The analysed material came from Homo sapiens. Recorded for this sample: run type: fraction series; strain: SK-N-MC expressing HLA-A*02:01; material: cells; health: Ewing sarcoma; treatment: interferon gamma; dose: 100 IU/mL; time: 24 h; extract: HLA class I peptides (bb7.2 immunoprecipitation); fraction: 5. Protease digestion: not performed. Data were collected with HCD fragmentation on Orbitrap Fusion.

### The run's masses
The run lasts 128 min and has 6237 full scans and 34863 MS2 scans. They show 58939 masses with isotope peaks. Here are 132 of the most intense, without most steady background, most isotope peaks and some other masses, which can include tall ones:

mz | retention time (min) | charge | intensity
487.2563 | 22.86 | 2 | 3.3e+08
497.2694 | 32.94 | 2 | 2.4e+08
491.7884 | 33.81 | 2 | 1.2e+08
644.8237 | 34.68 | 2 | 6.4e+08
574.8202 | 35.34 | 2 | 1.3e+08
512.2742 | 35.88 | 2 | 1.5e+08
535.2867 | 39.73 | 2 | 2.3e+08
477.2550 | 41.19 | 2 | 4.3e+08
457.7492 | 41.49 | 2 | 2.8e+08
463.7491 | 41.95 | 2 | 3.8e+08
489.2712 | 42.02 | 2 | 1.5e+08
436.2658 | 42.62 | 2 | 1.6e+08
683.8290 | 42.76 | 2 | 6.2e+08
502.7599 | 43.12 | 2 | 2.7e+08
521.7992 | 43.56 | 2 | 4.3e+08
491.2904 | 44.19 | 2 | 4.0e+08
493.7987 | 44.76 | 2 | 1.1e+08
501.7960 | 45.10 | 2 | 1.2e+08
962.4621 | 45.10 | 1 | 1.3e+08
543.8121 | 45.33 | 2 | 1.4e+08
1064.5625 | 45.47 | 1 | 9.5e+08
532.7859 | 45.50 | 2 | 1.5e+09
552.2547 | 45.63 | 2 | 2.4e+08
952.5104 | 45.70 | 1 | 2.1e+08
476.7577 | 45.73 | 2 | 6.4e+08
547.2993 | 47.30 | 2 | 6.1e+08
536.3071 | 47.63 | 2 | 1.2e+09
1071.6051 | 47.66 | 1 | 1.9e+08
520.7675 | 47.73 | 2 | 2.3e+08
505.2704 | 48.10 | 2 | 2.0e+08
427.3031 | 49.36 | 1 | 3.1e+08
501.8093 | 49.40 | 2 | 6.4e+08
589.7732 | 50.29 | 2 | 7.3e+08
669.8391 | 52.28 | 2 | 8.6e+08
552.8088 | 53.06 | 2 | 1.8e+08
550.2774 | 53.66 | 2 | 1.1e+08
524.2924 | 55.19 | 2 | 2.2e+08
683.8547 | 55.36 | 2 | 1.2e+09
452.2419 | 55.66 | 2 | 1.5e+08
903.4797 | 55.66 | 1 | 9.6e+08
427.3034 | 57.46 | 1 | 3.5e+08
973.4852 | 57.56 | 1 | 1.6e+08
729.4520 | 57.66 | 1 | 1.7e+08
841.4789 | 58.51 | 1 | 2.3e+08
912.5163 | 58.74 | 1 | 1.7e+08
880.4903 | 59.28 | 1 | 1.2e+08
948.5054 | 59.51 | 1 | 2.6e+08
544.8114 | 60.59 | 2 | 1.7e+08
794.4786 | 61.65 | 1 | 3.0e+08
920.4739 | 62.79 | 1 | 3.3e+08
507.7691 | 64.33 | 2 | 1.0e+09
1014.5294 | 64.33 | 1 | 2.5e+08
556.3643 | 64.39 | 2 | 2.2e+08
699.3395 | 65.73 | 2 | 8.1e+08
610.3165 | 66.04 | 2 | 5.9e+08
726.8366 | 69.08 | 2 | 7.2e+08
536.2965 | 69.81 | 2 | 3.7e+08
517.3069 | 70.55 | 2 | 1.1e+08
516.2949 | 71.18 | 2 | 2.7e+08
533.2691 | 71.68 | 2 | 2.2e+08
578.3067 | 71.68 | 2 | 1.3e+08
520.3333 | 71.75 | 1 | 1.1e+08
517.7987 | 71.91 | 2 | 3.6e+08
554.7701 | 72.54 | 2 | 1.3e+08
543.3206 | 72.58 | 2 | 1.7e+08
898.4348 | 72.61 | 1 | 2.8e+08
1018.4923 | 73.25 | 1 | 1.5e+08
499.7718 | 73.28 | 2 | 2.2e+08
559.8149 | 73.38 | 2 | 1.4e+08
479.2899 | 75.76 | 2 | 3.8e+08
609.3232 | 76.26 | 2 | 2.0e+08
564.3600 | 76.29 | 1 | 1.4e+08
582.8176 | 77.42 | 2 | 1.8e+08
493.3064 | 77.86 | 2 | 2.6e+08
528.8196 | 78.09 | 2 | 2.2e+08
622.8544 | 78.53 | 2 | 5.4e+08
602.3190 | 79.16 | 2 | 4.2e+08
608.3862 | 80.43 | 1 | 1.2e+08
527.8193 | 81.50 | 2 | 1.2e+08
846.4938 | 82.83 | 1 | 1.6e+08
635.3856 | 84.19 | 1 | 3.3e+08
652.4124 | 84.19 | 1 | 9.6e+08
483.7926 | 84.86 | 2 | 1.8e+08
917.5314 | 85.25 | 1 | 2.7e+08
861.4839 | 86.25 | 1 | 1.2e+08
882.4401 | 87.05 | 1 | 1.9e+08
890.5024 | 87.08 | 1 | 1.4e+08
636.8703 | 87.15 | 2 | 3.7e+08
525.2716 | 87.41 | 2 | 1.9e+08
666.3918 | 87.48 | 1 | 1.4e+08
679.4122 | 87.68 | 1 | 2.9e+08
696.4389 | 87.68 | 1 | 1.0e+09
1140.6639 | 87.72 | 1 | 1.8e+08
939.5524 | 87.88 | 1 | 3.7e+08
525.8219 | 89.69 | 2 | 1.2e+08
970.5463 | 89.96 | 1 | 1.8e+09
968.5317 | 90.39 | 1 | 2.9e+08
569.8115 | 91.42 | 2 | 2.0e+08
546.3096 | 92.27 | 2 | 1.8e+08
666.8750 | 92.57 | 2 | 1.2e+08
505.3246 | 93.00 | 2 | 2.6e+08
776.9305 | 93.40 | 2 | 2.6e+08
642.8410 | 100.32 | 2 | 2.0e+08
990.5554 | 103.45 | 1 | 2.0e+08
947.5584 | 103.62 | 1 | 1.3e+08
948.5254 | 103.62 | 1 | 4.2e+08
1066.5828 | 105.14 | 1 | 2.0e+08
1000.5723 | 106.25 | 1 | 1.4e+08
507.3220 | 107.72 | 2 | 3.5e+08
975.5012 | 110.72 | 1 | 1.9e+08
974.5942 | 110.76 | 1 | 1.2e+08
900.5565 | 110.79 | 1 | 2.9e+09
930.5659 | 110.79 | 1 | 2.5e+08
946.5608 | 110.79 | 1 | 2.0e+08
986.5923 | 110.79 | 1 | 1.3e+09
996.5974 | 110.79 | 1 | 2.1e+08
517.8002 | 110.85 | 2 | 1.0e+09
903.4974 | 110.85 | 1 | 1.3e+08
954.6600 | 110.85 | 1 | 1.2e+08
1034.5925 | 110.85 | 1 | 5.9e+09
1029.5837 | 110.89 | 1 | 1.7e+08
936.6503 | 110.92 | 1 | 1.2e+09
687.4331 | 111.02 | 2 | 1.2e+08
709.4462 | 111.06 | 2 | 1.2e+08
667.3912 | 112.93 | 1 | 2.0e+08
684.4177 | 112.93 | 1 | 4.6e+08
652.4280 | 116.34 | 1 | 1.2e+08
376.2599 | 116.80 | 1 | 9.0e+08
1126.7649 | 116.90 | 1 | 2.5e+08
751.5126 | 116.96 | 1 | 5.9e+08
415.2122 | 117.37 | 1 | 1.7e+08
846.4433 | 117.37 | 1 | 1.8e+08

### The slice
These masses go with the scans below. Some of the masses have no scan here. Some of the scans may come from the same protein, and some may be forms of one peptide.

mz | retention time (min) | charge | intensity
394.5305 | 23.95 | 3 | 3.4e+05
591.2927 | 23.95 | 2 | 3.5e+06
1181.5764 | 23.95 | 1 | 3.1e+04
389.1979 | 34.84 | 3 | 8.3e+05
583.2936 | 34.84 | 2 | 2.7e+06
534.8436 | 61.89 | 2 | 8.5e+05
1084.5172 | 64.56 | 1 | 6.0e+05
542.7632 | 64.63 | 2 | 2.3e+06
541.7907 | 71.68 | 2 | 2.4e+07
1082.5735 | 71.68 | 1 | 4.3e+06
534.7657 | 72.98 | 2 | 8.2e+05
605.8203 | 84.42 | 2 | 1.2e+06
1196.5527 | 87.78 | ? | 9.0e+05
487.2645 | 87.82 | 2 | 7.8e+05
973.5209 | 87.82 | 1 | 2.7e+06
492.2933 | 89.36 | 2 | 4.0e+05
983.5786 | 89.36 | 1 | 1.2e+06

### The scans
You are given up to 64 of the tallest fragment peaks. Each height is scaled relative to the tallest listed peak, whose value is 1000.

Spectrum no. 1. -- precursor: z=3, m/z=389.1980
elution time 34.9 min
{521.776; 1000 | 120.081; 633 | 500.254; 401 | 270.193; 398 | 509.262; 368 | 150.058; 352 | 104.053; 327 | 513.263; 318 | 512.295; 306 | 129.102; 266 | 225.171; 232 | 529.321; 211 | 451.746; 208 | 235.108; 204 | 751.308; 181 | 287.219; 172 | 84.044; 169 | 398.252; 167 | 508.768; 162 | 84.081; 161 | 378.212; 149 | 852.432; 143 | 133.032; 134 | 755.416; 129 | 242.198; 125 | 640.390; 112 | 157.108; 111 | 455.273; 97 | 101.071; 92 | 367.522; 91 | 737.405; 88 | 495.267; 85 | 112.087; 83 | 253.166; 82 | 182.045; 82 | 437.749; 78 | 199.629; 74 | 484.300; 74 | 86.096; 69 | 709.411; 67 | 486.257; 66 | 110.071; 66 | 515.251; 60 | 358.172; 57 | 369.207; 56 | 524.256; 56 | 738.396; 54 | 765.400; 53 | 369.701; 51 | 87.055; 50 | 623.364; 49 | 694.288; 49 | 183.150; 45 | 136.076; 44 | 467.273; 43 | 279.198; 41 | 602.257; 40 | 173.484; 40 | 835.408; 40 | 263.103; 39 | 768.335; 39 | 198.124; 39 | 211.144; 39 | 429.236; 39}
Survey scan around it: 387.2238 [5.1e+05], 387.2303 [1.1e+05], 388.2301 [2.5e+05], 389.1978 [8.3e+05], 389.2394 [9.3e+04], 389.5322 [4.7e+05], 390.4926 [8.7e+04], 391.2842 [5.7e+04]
Leading candidate: RLQGGKDFNM [0.99]
Peaks accounted for: 84.04 = Imm-Q-NH3; 84.08 = Imm-K-NH3; 86.10 = Imm-L/I; 87.06 = Imm-N; 101.07 = Imm-Q; 104.05 = Imm-M; 112.09 = Imm-R-NH3; 120.08 = Imm-F; 150.06 = y1; 199.63 = b3++; 235.11 = int. DF-CO; 242.20 = a2; 253.17 = b2-NH3; 263.10 = int. DF; 270.19 = b2; 358.17 = int. GGKD; 369.21 = b7-H2O++; 369.70 = b7-NH3++; 378.21 = b7++; 398.25 = b3; 451.75 = b8++; 455.27 = b4; 484.30 = a5; 495.27 = b5-NH3; 500.25 = b9-NH3++; 508.77 = b9++; 512.30 = b5; 623.36 = b6-NH3; 640.39 = b6; 694.29 = y6-NH3; 737.41 = b7-H2O; 738.40 = b7-NH3; 751.31 = y7-NH3; 755.42 = b7; 768.34 = y7

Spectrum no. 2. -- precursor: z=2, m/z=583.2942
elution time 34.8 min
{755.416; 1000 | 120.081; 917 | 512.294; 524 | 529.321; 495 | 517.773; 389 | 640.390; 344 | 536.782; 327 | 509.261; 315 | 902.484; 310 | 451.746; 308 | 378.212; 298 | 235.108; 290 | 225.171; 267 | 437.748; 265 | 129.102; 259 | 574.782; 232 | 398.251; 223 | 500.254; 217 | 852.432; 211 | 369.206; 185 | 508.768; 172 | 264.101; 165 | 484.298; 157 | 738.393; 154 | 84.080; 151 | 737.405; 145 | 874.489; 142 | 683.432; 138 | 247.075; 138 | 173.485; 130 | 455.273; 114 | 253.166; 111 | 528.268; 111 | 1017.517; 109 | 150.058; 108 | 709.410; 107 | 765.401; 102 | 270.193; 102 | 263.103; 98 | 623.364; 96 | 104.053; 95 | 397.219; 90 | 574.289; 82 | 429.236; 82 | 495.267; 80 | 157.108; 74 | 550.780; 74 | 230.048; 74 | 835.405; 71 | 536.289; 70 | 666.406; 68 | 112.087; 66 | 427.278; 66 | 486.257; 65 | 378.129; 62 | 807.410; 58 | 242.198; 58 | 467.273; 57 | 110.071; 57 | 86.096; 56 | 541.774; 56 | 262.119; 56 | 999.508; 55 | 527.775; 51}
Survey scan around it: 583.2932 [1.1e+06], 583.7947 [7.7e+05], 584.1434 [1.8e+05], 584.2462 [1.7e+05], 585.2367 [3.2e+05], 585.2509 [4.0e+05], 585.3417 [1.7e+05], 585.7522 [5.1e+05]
The same neutral mass as scan 1, in a different charge state and at about the same time. Recurring here: scan 1's b4, b5, b6, b7, b7++, b8++, b9++ and y1.
Leading candidate: RLQGGKDFNM [0.99]
Peaks accounted for: 84.08 = Imm-K-NH3; 86.10 = Imm-L/I; 104.05 = Imm-M; 112.09 = Imm-R-NH3; 120.08 = Imm-F; 150.06 = y1; 235.11 = int. DF-CO; 242.20 = a2; 247.08 = y2-NH3; 253.17 = b2-NH3; 262.12 = int. FN; 263.10 = int. DF; 264.10 = y2; 270.19 = b2; 369.21 = b7-H2O++; 378.21 = b7++; 398.25 = b3; 427.28 = a4; 451.75 = b8++; 455.27 = b4; 484.30 = a5; 495.27 = b5-NH3; 500.25 = b9-NH3++; 508.77 = b9++; 512.29 = b5; 574.29 = parent-H2O++; 574.78 = parent-NH3++; 623.36 = b6-NH3; 640.39 = b6; 737.41 = b7-H2O; 738.39 = b7-NH3; 755.42 = b7; 874.49 = a8; 902.48 = b8; 999.51 = b9-NH3

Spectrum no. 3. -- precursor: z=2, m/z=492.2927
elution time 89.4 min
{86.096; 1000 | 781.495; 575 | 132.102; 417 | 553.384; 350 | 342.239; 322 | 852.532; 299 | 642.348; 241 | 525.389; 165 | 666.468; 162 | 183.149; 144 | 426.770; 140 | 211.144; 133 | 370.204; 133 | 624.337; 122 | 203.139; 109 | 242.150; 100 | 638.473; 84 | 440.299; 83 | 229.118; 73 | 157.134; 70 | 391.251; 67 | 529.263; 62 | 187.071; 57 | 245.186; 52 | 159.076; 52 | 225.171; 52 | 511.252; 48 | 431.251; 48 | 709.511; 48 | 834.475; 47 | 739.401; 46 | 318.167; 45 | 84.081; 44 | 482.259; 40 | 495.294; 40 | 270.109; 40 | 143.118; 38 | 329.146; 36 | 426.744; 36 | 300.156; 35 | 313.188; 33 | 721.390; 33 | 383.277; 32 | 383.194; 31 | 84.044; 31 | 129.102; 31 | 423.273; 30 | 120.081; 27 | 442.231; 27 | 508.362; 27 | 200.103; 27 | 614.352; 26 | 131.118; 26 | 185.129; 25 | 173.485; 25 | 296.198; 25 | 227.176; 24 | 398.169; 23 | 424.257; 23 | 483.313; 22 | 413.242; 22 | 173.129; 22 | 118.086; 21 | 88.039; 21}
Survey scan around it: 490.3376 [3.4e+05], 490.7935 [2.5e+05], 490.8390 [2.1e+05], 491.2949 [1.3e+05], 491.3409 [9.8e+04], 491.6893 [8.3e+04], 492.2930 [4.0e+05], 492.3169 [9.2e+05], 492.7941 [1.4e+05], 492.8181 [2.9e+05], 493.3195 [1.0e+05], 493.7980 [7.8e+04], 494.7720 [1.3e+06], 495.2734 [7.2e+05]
Leading candidate: IQAESIPLI [0.99]
Peaks accounted for: 84.04 = Imm-E-H2O; 86.10 = Imm-L/I; 132.10 = y1; 183.15 = int. IP-CO; 200.10 = int. QA; 211.14 = int. IP; 227.18 = y2-H2O; 242.15 = b2; 245.19 = y2; 313.19 = b3; 329.15 = int. QAE; 342.24 = y3; 442.23 = b4; 511.25 = b5-H2O; 529.26 = b5; 614.35 = a6; 624.34 = b6-H2O; 642.35 = b6; 721.39 = b7-H2O; 739.40 = b7; 834.48 = b8-H2O
Likely co-fragmented peptide: RILGIIDAI, charge 2, m/z 492.32; its peaks: 203.14 = y2; 318.17 = y3; 383.28 = b3; 431.25 = y4; 440.30 = b4; 553.38 = b5; 666.47 = b6; 781.50 = b7; 852.53 = b8

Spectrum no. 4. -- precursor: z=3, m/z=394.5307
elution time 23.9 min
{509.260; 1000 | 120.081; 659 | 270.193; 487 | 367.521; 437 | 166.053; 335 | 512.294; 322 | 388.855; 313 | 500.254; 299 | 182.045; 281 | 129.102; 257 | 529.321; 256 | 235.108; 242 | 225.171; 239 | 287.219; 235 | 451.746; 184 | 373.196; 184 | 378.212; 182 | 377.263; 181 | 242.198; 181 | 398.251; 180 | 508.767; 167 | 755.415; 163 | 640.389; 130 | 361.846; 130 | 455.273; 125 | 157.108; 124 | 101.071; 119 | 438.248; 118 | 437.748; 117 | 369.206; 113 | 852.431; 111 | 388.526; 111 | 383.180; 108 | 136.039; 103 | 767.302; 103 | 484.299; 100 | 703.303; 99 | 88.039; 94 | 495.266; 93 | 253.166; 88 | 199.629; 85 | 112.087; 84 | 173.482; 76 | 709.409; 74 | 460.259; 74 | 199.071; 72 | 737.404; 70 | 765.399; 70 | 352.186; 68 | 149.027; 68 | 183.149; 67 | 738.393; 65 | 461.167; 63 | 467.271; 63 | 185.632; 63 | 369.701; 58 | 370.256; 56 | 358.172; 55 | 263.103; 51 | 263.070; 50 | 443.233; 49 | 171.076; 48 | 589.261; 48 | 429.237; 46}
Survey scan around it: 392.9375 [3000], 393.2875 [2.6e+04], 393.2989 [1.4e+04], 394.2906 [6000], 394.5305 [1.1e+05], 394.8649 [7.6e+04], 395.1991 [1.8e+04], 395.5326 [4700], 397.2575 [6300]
Against scan 2, the neutral mass is about 16.00 Da heavier. The peaks in common include scan 2's b3, b4, b5, b6, b7, b7++, b8++ and b9++. Shifted by that mass: that scan's y1 to 166.05.
Leading candidate: RLQGGKDFNM[Oxidation] [0.99]
Peaks accounted for: 88.04 = Imm-D; 101.07 = Imm-Q; 112.09 = Imm-R-NH3; 120.08 = Imm-F; 166.05 = y1; 199.63 = b3++; 235.11 = int. DF-CO; 242.20 = a2; 253.17 = b2-NH3; 263.07 = y2-NH3; 263.10 = int. DF; 270.19 = b2; 358.17 = int. GGKD; 369.21 = b7-H2O++; 369.70 = b7-NH3++; 370.26 = a3; 373.20 = parent-CH4SO+++; 378.21 = b7++; 388.53 = parent-H2O+++; 388.86 = parent-NH3+++; 398.25 = b3; 438.25 = b4-NH3; 443.23 = b8-NH3++; 451.75 = b8++; 455.27 = b4; 484.30 = a5; 495.27 = b5-NH3; 500.25 = b9-NH3++; 508.77 = b9++; 512.29 = b5; 640.39 = b6; 737.40 = b7-H2O; 738.39 = b7-NH3; 755.42 = b7; 767.30 = y7-NH3

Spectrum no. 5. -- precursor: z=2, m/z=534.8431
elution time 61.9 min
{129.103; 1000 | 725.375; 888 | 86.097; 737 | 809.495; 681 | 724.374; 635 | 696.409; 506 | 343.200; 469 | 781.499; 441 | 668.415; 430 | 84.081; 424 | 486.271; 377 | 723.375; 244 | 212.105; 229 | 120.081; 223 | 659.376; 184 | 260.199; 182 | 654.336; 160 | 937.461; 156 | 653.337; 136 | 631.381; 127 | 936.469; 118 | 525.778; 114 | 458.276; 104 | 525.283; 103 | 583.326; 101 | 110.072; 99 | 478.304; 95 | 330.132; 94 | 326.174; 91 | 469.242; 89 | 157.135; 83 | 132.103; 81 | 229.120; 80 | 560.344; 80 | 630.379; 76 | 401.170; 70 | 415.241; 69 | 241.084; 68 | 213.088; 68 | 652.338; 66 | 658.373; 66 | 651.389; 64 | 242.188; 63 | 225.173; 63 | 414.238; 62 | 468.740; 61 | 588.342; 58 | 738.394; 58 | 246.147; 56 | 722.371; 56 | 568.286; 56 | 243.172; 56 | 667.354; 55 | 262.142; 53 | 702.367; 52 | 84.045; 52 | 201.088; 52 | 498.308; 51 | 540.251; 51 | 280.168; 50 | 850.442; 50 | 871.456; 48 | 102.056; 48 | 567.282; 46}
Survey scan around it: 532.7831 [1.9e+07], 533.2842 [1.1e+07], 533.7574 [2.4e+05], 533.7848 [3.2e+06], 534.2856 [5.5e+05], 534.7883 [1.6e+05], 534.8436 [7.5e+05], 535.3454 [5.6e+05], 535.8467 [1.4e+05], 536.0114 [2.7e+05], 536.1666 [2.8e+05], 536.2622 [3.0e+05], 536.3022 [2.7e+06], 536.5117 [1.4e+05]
Leading candidate: RLSEPLLKL [0.99]
Peaks accounted for: 84.05 = Imm-E-H2O; 84.08 = Imm-K-NH3; 86.10 = Imm-L/I; 102.06 = Imm-E; 132.10 = y1; 242.19 = y2-H2O; 243.17 = y2-NH3; 260.20 = y2; 458.28 = a4; 469.24 = b4-NH3; 486.27 = b4; 583.33 = b5; 668.42 = a6; 696.41 = b6; 781.50 = a7; 809.50 = b7

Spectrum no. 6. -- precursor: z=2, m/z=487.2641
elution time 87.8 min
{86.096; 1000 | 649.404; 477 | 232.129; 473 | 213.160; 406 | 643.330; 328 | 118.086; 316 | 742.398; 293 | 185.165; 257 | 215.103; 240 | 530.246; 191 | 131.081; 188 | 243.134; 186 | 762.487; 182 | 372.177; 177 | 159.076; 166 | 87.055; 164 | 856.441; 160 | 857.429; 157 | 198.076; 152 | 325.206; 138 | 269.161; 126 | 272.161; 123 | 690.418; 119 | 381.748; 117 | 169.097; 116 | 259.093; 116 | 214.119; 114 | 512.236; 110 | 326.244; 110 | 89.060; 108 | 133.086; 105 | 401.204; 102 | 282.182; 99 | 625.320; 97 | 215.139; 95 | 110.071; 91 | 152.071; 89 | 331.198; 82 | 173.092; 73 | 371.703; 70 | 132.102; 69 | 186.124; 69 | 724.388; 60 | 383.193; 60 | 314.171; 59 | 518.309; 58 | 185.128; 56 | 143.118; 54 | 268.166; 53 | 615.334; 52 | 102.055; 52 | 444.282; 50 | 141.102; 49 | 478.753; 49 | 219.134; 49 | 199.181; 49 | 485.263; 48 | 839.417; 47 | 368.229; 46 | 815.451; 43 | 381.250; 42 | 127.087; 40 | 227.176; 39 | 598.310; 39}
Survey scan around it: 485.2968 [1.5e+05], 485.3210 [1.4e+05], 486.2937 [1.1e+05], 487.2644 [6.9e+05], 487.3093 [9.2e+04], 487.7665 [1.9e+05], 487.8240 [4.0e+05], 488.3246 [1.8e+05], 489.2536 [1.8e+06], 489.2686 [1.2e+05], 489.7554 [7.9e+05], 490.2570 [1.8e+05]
Leading candidate: SALEELVNV [0.99]
Peaks accounted for: 86.10 = Imm-L/I; 87.06 = Imm-N; 102.06 = Imm-E; 118.09 = y1; 131.08 = a2; 159.08 = b2; 185.13 = int. AL; 185.17 = int. LV-CO; 213.16 = int. LV; 214.12 = y2-H2O; 215.10 = y2-NH3; 215.14 = int. LE-CO; 232.13 = y2; 243.13 = int. LE; 259.09 = int. EE; 272.16 = b3; 314.17 = y3-NH3; 331.20 = y3; 372.18 = int. LEE; 383.19 = b4-H2O; 401.20 = b4; 444.28 = y4; 478.75 = parent-NH3++; 485.26 = int. LEEL; 512.24 = b5-H2O; 530.25 = b5; 615.33 = a6; 625.32 = b6-H2O; 643.33 = b6; 724.39 = b7-H2O; 742.40 = b7; 815.45 = y7; 839.42 = b8-NH3; 856.44 = b8

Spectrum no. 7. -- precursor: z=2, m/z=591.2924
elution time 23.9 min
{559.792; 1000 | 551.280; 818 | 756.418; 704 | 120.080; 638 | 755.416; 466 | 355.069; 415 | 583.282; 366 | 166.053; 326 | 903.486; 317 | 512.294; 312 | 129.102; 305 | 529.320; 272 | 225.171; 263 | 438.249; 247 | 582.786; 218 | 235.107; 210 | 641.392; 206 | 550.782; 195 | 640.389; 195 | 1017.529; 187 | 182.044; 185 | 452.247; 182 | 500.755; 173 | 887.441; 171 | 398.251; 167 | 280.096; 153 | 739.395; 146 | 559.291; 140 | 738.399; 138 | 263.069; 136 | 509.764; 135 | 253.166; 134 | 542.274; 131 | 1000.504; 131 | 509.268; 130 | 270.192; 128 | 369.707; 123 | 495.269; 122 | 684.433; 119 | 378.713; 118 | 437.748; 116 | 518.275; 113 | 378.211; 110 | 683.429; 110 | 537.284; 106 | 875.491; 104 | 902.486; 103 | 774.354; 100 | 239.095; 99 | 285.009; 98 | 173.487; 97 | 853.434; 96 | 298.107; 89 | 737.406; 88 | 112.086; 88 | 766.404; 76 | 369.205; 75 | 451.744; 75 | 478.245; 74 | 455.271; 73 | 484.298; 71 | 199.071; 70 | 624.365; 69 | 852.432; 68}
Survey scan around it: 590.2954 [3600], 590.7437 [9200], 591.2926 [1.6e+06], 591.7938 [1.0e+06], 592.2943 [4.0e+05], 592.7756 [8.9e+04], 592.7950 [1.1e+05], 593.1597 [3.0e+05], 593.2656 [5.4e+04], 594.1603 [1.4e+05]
Same neutral mass as scan 4, in a different charge state and at about the same time. Shared peaks include scan 4's b3, b4, b5, b6, b7, b7++, b8++ and y1.
Leading candidate: RLQGGKDFNM[Oxidation] [0.99]
Peaks accounted for: 112.09 = Imm-R-NH3; 120.08 = Imm-F; 166.05 = y1; 253.17 = b2-NH3; 263.07 = y2-NH3; 270.19 = b2; 280.10 = y2; 369.21 = b7-H2O++; 378.21 = b7++; 398.25 = b3; 438.25 = b4-NH3; 451.74 = b8++; 455.27 = b4; 484.30 = a5; 495.27 = b5-NH3; 512.29 = b5; 559.29 = parent-CH4SO++; 640.39 = b6; 737.41 = b7-H2O; 755.42 = b7; 902.49 = b8

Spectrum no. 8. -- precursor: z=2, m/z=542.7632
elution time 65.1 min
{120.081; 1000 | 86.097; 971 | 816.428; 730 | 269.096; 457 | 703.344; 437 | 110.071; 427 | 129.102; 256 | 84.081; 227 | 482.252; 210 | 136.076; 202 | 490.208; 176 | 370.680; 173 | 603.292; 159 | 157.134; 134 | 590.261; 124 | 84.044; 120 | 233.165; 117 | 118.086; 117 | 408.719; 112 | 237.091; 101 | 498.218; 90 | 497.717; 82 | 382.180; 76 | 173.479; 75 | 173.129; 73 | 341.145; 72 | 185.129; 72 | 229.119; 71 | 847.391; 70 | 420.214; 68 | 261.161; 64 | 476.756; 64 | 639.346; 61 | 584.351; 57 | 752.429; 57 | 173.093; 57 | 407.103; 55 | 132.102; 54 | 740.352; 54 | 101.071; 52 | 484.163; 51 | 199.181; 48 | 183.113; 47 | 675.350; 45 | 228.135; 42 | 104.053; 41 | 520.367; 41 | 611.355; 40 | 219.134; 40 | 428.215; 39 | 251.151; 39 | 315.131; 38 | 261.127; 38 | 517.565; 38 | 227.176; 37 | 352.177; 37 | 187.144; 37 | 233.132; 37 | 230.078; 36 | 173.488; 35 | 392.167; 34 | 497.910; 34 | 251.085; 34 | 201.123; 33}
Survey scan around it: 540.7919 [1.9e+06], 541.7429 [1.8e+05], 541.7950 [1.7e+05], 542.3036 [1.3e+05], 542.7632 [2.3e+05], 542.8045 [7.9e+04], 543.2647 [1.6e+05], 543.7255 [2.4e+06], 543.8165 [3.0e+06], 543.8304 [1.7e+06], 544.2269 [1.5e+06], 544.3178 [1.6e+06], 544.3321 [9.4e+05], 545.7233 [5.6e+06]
Leading candidate: KM[Oxidation]DQAIIFC [0.98]
Peaks accounted for: 84.04 = Imm-Q-NH3; 84.08 = Imm-K-NH3; 86.10 = Imm-L/I; 101.07 = Imm-Q; 104.05 = Imm-M; 120.08 = Imm-F; 157.13 = int. AI-CO; 185.13 = int. AI; 199.18 = int. II-CO; 227.18 = int. II; 233.17 = int. IF-CO; 251.09 = y2-H2O; 261.16 = int. IF; 269.10 = y2; 315.13 = int. DQA; 352.18 = b6++; 382.18 = y3; 408.72 = b7++; 428.22 = int. DQAI; 482.25 = b8++; 590.26 = b5; 639.35 = b6-CH4SO; 675.35 = a6; 703.34 = b6; 752.43 = b7-CH4SO; 816.43 = b7

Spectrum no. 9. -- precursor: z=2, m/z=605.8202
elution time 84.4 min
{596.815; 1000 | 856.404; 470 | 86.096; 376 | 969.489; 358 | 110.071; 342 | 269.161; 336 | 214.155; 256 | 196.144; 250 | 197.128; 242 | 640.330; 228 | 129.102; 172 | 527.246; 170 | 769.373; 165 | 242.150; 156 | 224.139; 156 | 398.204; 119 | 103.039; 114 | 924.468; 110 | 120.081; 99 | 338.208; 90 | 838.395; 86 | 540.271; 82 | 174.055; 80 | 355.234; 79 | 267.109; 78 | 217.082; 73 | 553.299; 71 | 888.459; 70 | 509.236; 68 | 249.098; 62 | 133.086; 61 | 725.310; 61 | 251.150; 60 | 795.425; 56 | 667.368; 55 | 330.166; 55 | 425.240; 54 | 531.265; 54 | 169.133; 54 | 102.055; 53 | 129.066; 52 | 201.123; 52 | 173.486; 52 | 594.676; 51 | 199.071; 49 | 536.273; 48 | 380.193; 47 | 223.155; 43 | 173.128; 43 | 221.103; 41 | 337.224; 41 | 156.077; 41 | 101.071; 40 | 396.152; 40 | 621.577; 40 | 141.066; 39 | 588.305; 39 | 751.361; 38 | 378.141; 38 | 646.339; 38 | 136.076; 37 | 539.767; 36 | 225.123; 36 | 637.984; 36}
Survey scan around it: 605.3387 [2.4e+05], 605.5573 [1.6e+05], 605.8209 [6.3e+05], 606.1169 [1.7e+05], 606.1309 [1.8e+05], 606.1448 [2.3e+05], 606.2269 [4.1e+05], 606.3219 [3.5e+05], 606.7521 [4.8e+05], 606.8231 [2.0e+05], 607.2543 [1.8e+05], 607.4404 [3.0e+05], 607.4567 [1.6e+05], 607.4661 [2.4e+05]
Leading candidate: QLLSEIEEHL [0.99]
Peaks accounted for: 86.10 = Imm-L/I; 101.07 = a1; 102.06 = Imm-E; 110.07 = Imm-H; 173.13 = int. LS-CO; 199.07 = int. SE-H2O; 201.12 = int. LS; 214.16 = a2; 217.08 = int. SE; 224.14 = b2-H2O; 225.12 = b2-NH3; 242.15 = b2; 249.10 = int. EH-H2O; 251.15 = y2-H2O; 267.11 = int. EH; 269.16 = y2; 330.17 = int. LSE; 337.22 = b3-H2O; 338.21 = b3-NH3; 355.23 = b3; 378.14 = int. EEH-H2O; 380.19 = y3-H2O; 396.15 = int. EEH; 398.20 = y3; 425.24 = b4-NH3; 509.24 = y4-H2O; 527.25 = y4; 531.27 = b9-H2O++; 540.27 = b9++; 553.30 = b5-H2O; 596.82 = parent-H2O++; 640.33 = y5; 667.37 = b6-NH3; 751.36 = y6-H2O; 769.37 = y6; 795.43 = b7-H2O; 838.40 = y7-H2O; 856.40 = y7; 924.47 = b8-H2O; 969.49 = y8

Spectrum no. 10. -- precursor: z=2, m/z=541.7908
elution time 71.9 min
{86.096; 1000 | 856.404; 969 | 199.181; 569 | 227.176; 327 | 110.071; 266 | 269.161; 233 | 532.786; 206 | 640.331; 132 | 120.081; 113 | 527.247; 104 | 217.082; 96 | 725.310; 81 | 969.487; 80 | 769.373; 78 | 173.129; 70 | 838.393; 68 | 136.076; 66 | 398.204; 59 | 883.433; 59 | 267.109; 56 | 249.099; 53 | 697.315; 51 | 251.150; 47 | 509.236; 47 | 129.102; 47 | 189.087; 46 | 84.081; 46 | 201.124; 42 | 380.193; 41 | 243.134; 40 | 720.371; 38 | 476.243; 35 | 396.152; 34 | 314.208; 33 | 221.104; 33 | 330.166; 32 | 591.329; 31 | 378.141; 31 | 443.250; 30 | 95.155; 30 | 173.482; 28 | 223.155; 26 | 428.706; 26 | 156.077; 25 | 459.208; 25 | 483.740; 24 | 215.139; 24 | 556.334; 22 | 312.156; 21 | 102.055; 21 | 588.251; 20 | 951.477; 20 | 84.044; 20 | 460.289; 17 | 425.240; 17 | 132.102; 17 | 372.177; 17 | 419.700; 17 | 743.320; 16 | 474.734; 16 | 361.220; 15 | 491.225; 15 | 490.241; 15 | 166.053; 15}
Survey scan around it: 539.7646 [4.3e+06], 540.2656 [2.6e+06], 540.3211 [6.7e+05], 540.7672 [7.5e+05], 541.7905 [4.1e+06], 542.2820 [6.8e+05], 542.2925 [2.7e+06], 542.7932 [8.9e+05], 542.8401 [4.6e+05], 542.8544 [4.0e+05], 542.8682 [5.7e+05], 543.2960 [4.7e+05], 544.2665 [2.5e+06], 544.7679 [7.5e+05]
Against scan 9, the neutral mass is about 128.06 Da lighter. Shared peaks include scan 9's y2, y3, y4, y5, y6, y7 and y8. Moved by the same mass, divided by the ion's charge: scan 9's b3 to 227.18 (b2 here), b9++ to 476.24 (b8++ here).
Leading candidate: LLSEIEEHL [0.99]
Peaks accounted for: 84.04 = Imm-E-H2O; 86.10 = Imm-L/I; 102.06 = Imm-E; 110.07 = Imm-H; 132.10 = y1; 189.09 = int. SE-CO; 199.18 = a2; 215.14 = int. EI-CO; 217.08 = int. SE; 227.18 = b2; 243.13 = int. EI; 249.10 = int. EH-H2O; 251.15 = y2-H2O; 267.11 = int. EH; 269.16 = y2; 312.16 = int. LSE-H2O; 314.21 = b3; 330.17 = int. LSE; 372.18 = int. EIE; 378.14 = int. EEH-H2O; 380.19 = y3-H2O; 396.15 = int. EEH; 398.20 = y3; 419.70 = y7-H2O++; 425.24 = b4-H2O; 428.71 = y7++; 443.25 = b4; 459.21 = int. SEIE; 476.24 = b8++; 509.24 = y4-H2O; 527.25 = y4; 532.79 = parent-H2O++; 556.33 = b5; 640.33 = y5; 769.37 = y6; 838.39 = y7-H2O; 856.40 = y7; 951.48 = b8; 969.49 = y8
Likely co-fragmented peptide: SLYEMVSRV, charge 2, m/z 542.28; its peaks: 201.12 = b2; 361.22 = y3; 460.29 = y4; 591.33 = y5; 720.37 = y6; 883.43 = y7

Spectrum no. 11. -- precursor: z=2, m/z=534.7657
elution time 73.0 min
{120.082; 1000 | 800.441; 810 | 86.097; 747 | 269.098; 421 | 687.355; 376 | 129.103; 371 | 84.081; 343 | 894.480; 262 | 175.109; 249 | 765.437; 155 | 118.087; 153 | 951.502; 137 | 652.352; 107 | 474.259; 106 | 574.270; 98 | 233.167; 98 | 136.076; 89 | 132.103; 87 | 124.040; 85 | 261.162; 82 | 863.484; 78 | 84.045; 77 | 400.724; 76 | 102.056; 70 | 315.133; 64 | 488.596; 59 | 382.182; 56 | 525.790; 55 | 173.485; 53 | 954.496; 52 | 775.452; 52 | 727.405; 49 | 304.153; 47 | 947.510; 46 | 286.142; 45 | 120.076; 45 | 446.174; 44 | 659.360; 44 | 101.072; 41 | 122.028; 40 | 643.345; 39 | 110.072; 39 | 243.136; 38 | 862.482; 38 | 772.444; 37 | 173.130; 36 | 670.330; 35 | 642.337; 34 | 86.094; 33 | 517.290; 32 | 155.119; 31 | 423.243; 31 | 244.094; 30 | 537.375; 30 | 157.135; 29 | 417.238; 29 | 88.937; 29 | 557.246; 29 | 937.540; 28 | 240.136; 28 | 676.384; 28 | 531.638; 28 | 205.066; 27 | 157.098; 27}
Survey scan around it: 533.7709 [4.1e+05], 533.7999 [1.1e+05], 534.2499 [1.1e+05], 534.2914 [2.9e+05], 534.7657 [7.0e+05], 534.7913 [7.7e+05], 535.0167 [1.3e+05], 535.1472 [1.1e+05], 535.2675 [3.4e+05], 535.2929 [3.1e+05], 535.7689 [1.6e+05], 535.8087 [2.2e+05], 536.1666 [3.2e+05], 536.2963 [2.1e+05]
Relative to scan 8, this peptide measures about 15.99 Da lighter. Shared peaks include that scan's y2 and y3. Moved by the same mass, divided by the ion's charge: scan 8's b5 to 574.27, b6 to 687.36, b7 to 800.44, b7++ to 400.72, b8++ to 474.26.
Leading candidate: KMDQAIIFC [0.95]
Peaks accounted for: 84.05 = Imm-Q-NH3; 84.08 = Imm-K-NH3; 86.10 = Imm-L/I; 101.07 = Imm-Q; 120.08 = Imm-F; 122.03 = y1; 233.17 = int. IF-CO; 244.09 = int. DQ; 261.16 = int. IF; 269.10 = y2; 315.13 = int. DQA; 382.18 = y3; 400.72 = b7++; 446.17 = int. MDQA; 474.26 = b8++; 557.25 = b5-NH3; 574.27 = b5; 659.36 = a6; 670.33 = b6-NH3; 687.36 = b6; 772.44 = a7; 800.44 = b7; 947.51 = b8

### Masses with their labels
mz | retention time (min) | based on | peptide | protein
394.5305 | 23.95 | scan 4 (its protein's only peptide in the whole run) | RLQGGKDFNM[Oxidation] | PDLIM5 (or a close relative) (rests on one peptide)
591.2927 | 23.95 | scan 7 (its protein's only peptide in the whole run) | RLQGGKDFNM[Oxidation] | PDLIM5 (or a close relative) (rests on one peptide)
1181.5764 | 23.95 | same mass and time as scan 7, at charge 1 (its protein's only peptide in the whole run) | RLQGGKDFNM[Oxidation] | PDLIM5 (or a close relative) (rests on one peptide)
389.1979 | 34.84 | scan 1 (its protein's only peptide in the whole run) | RLQGGKDFNM | PDLIM5 (or a close relative) (rests on one peptide)
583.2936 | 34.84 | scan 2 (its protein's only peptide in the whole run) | RLQGGKDFNM | PDLIM5 (or a close relative) (rests on one peptide)
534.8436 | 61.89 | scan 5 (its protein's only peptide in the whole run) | RLSEPLLKL | SPRTN (rests on one peptide)
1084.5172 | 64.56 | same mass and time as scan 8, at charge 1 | KM[Oxidation]DQAIIFC | DDX1
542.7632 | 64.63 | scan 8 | KM[Oxidation]DQAIIFC | DDX1
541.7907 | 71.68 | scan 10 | LLSEIEEHL | DDX1
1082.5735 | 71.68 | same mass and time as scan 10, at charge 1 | LLSEIEEHL | DDX1
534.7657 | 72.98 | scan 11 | KMDQAIIFC | DDX1
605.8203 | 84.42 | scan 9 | QLLSEIEEHL | DDX1
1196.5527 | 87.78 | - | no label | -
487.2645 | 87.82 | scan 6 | SALEELVNV | NOL9
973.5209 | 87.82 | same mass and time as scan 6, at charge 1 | SALEELVNV | NOL9
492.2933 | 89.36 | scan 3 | IQAESIPLI | DDX1
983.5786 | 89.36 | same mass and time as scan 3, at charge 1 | IQAESIPLI | DDX1

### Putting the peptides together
- Scans 3, 8, 9, 10 and 11: 4 peptides of ATP-dependent RNA helicase DDX1 (DDX1, Q92499). These scans cover residues 28-36, 505-513 and 657-666 of its 740 residues.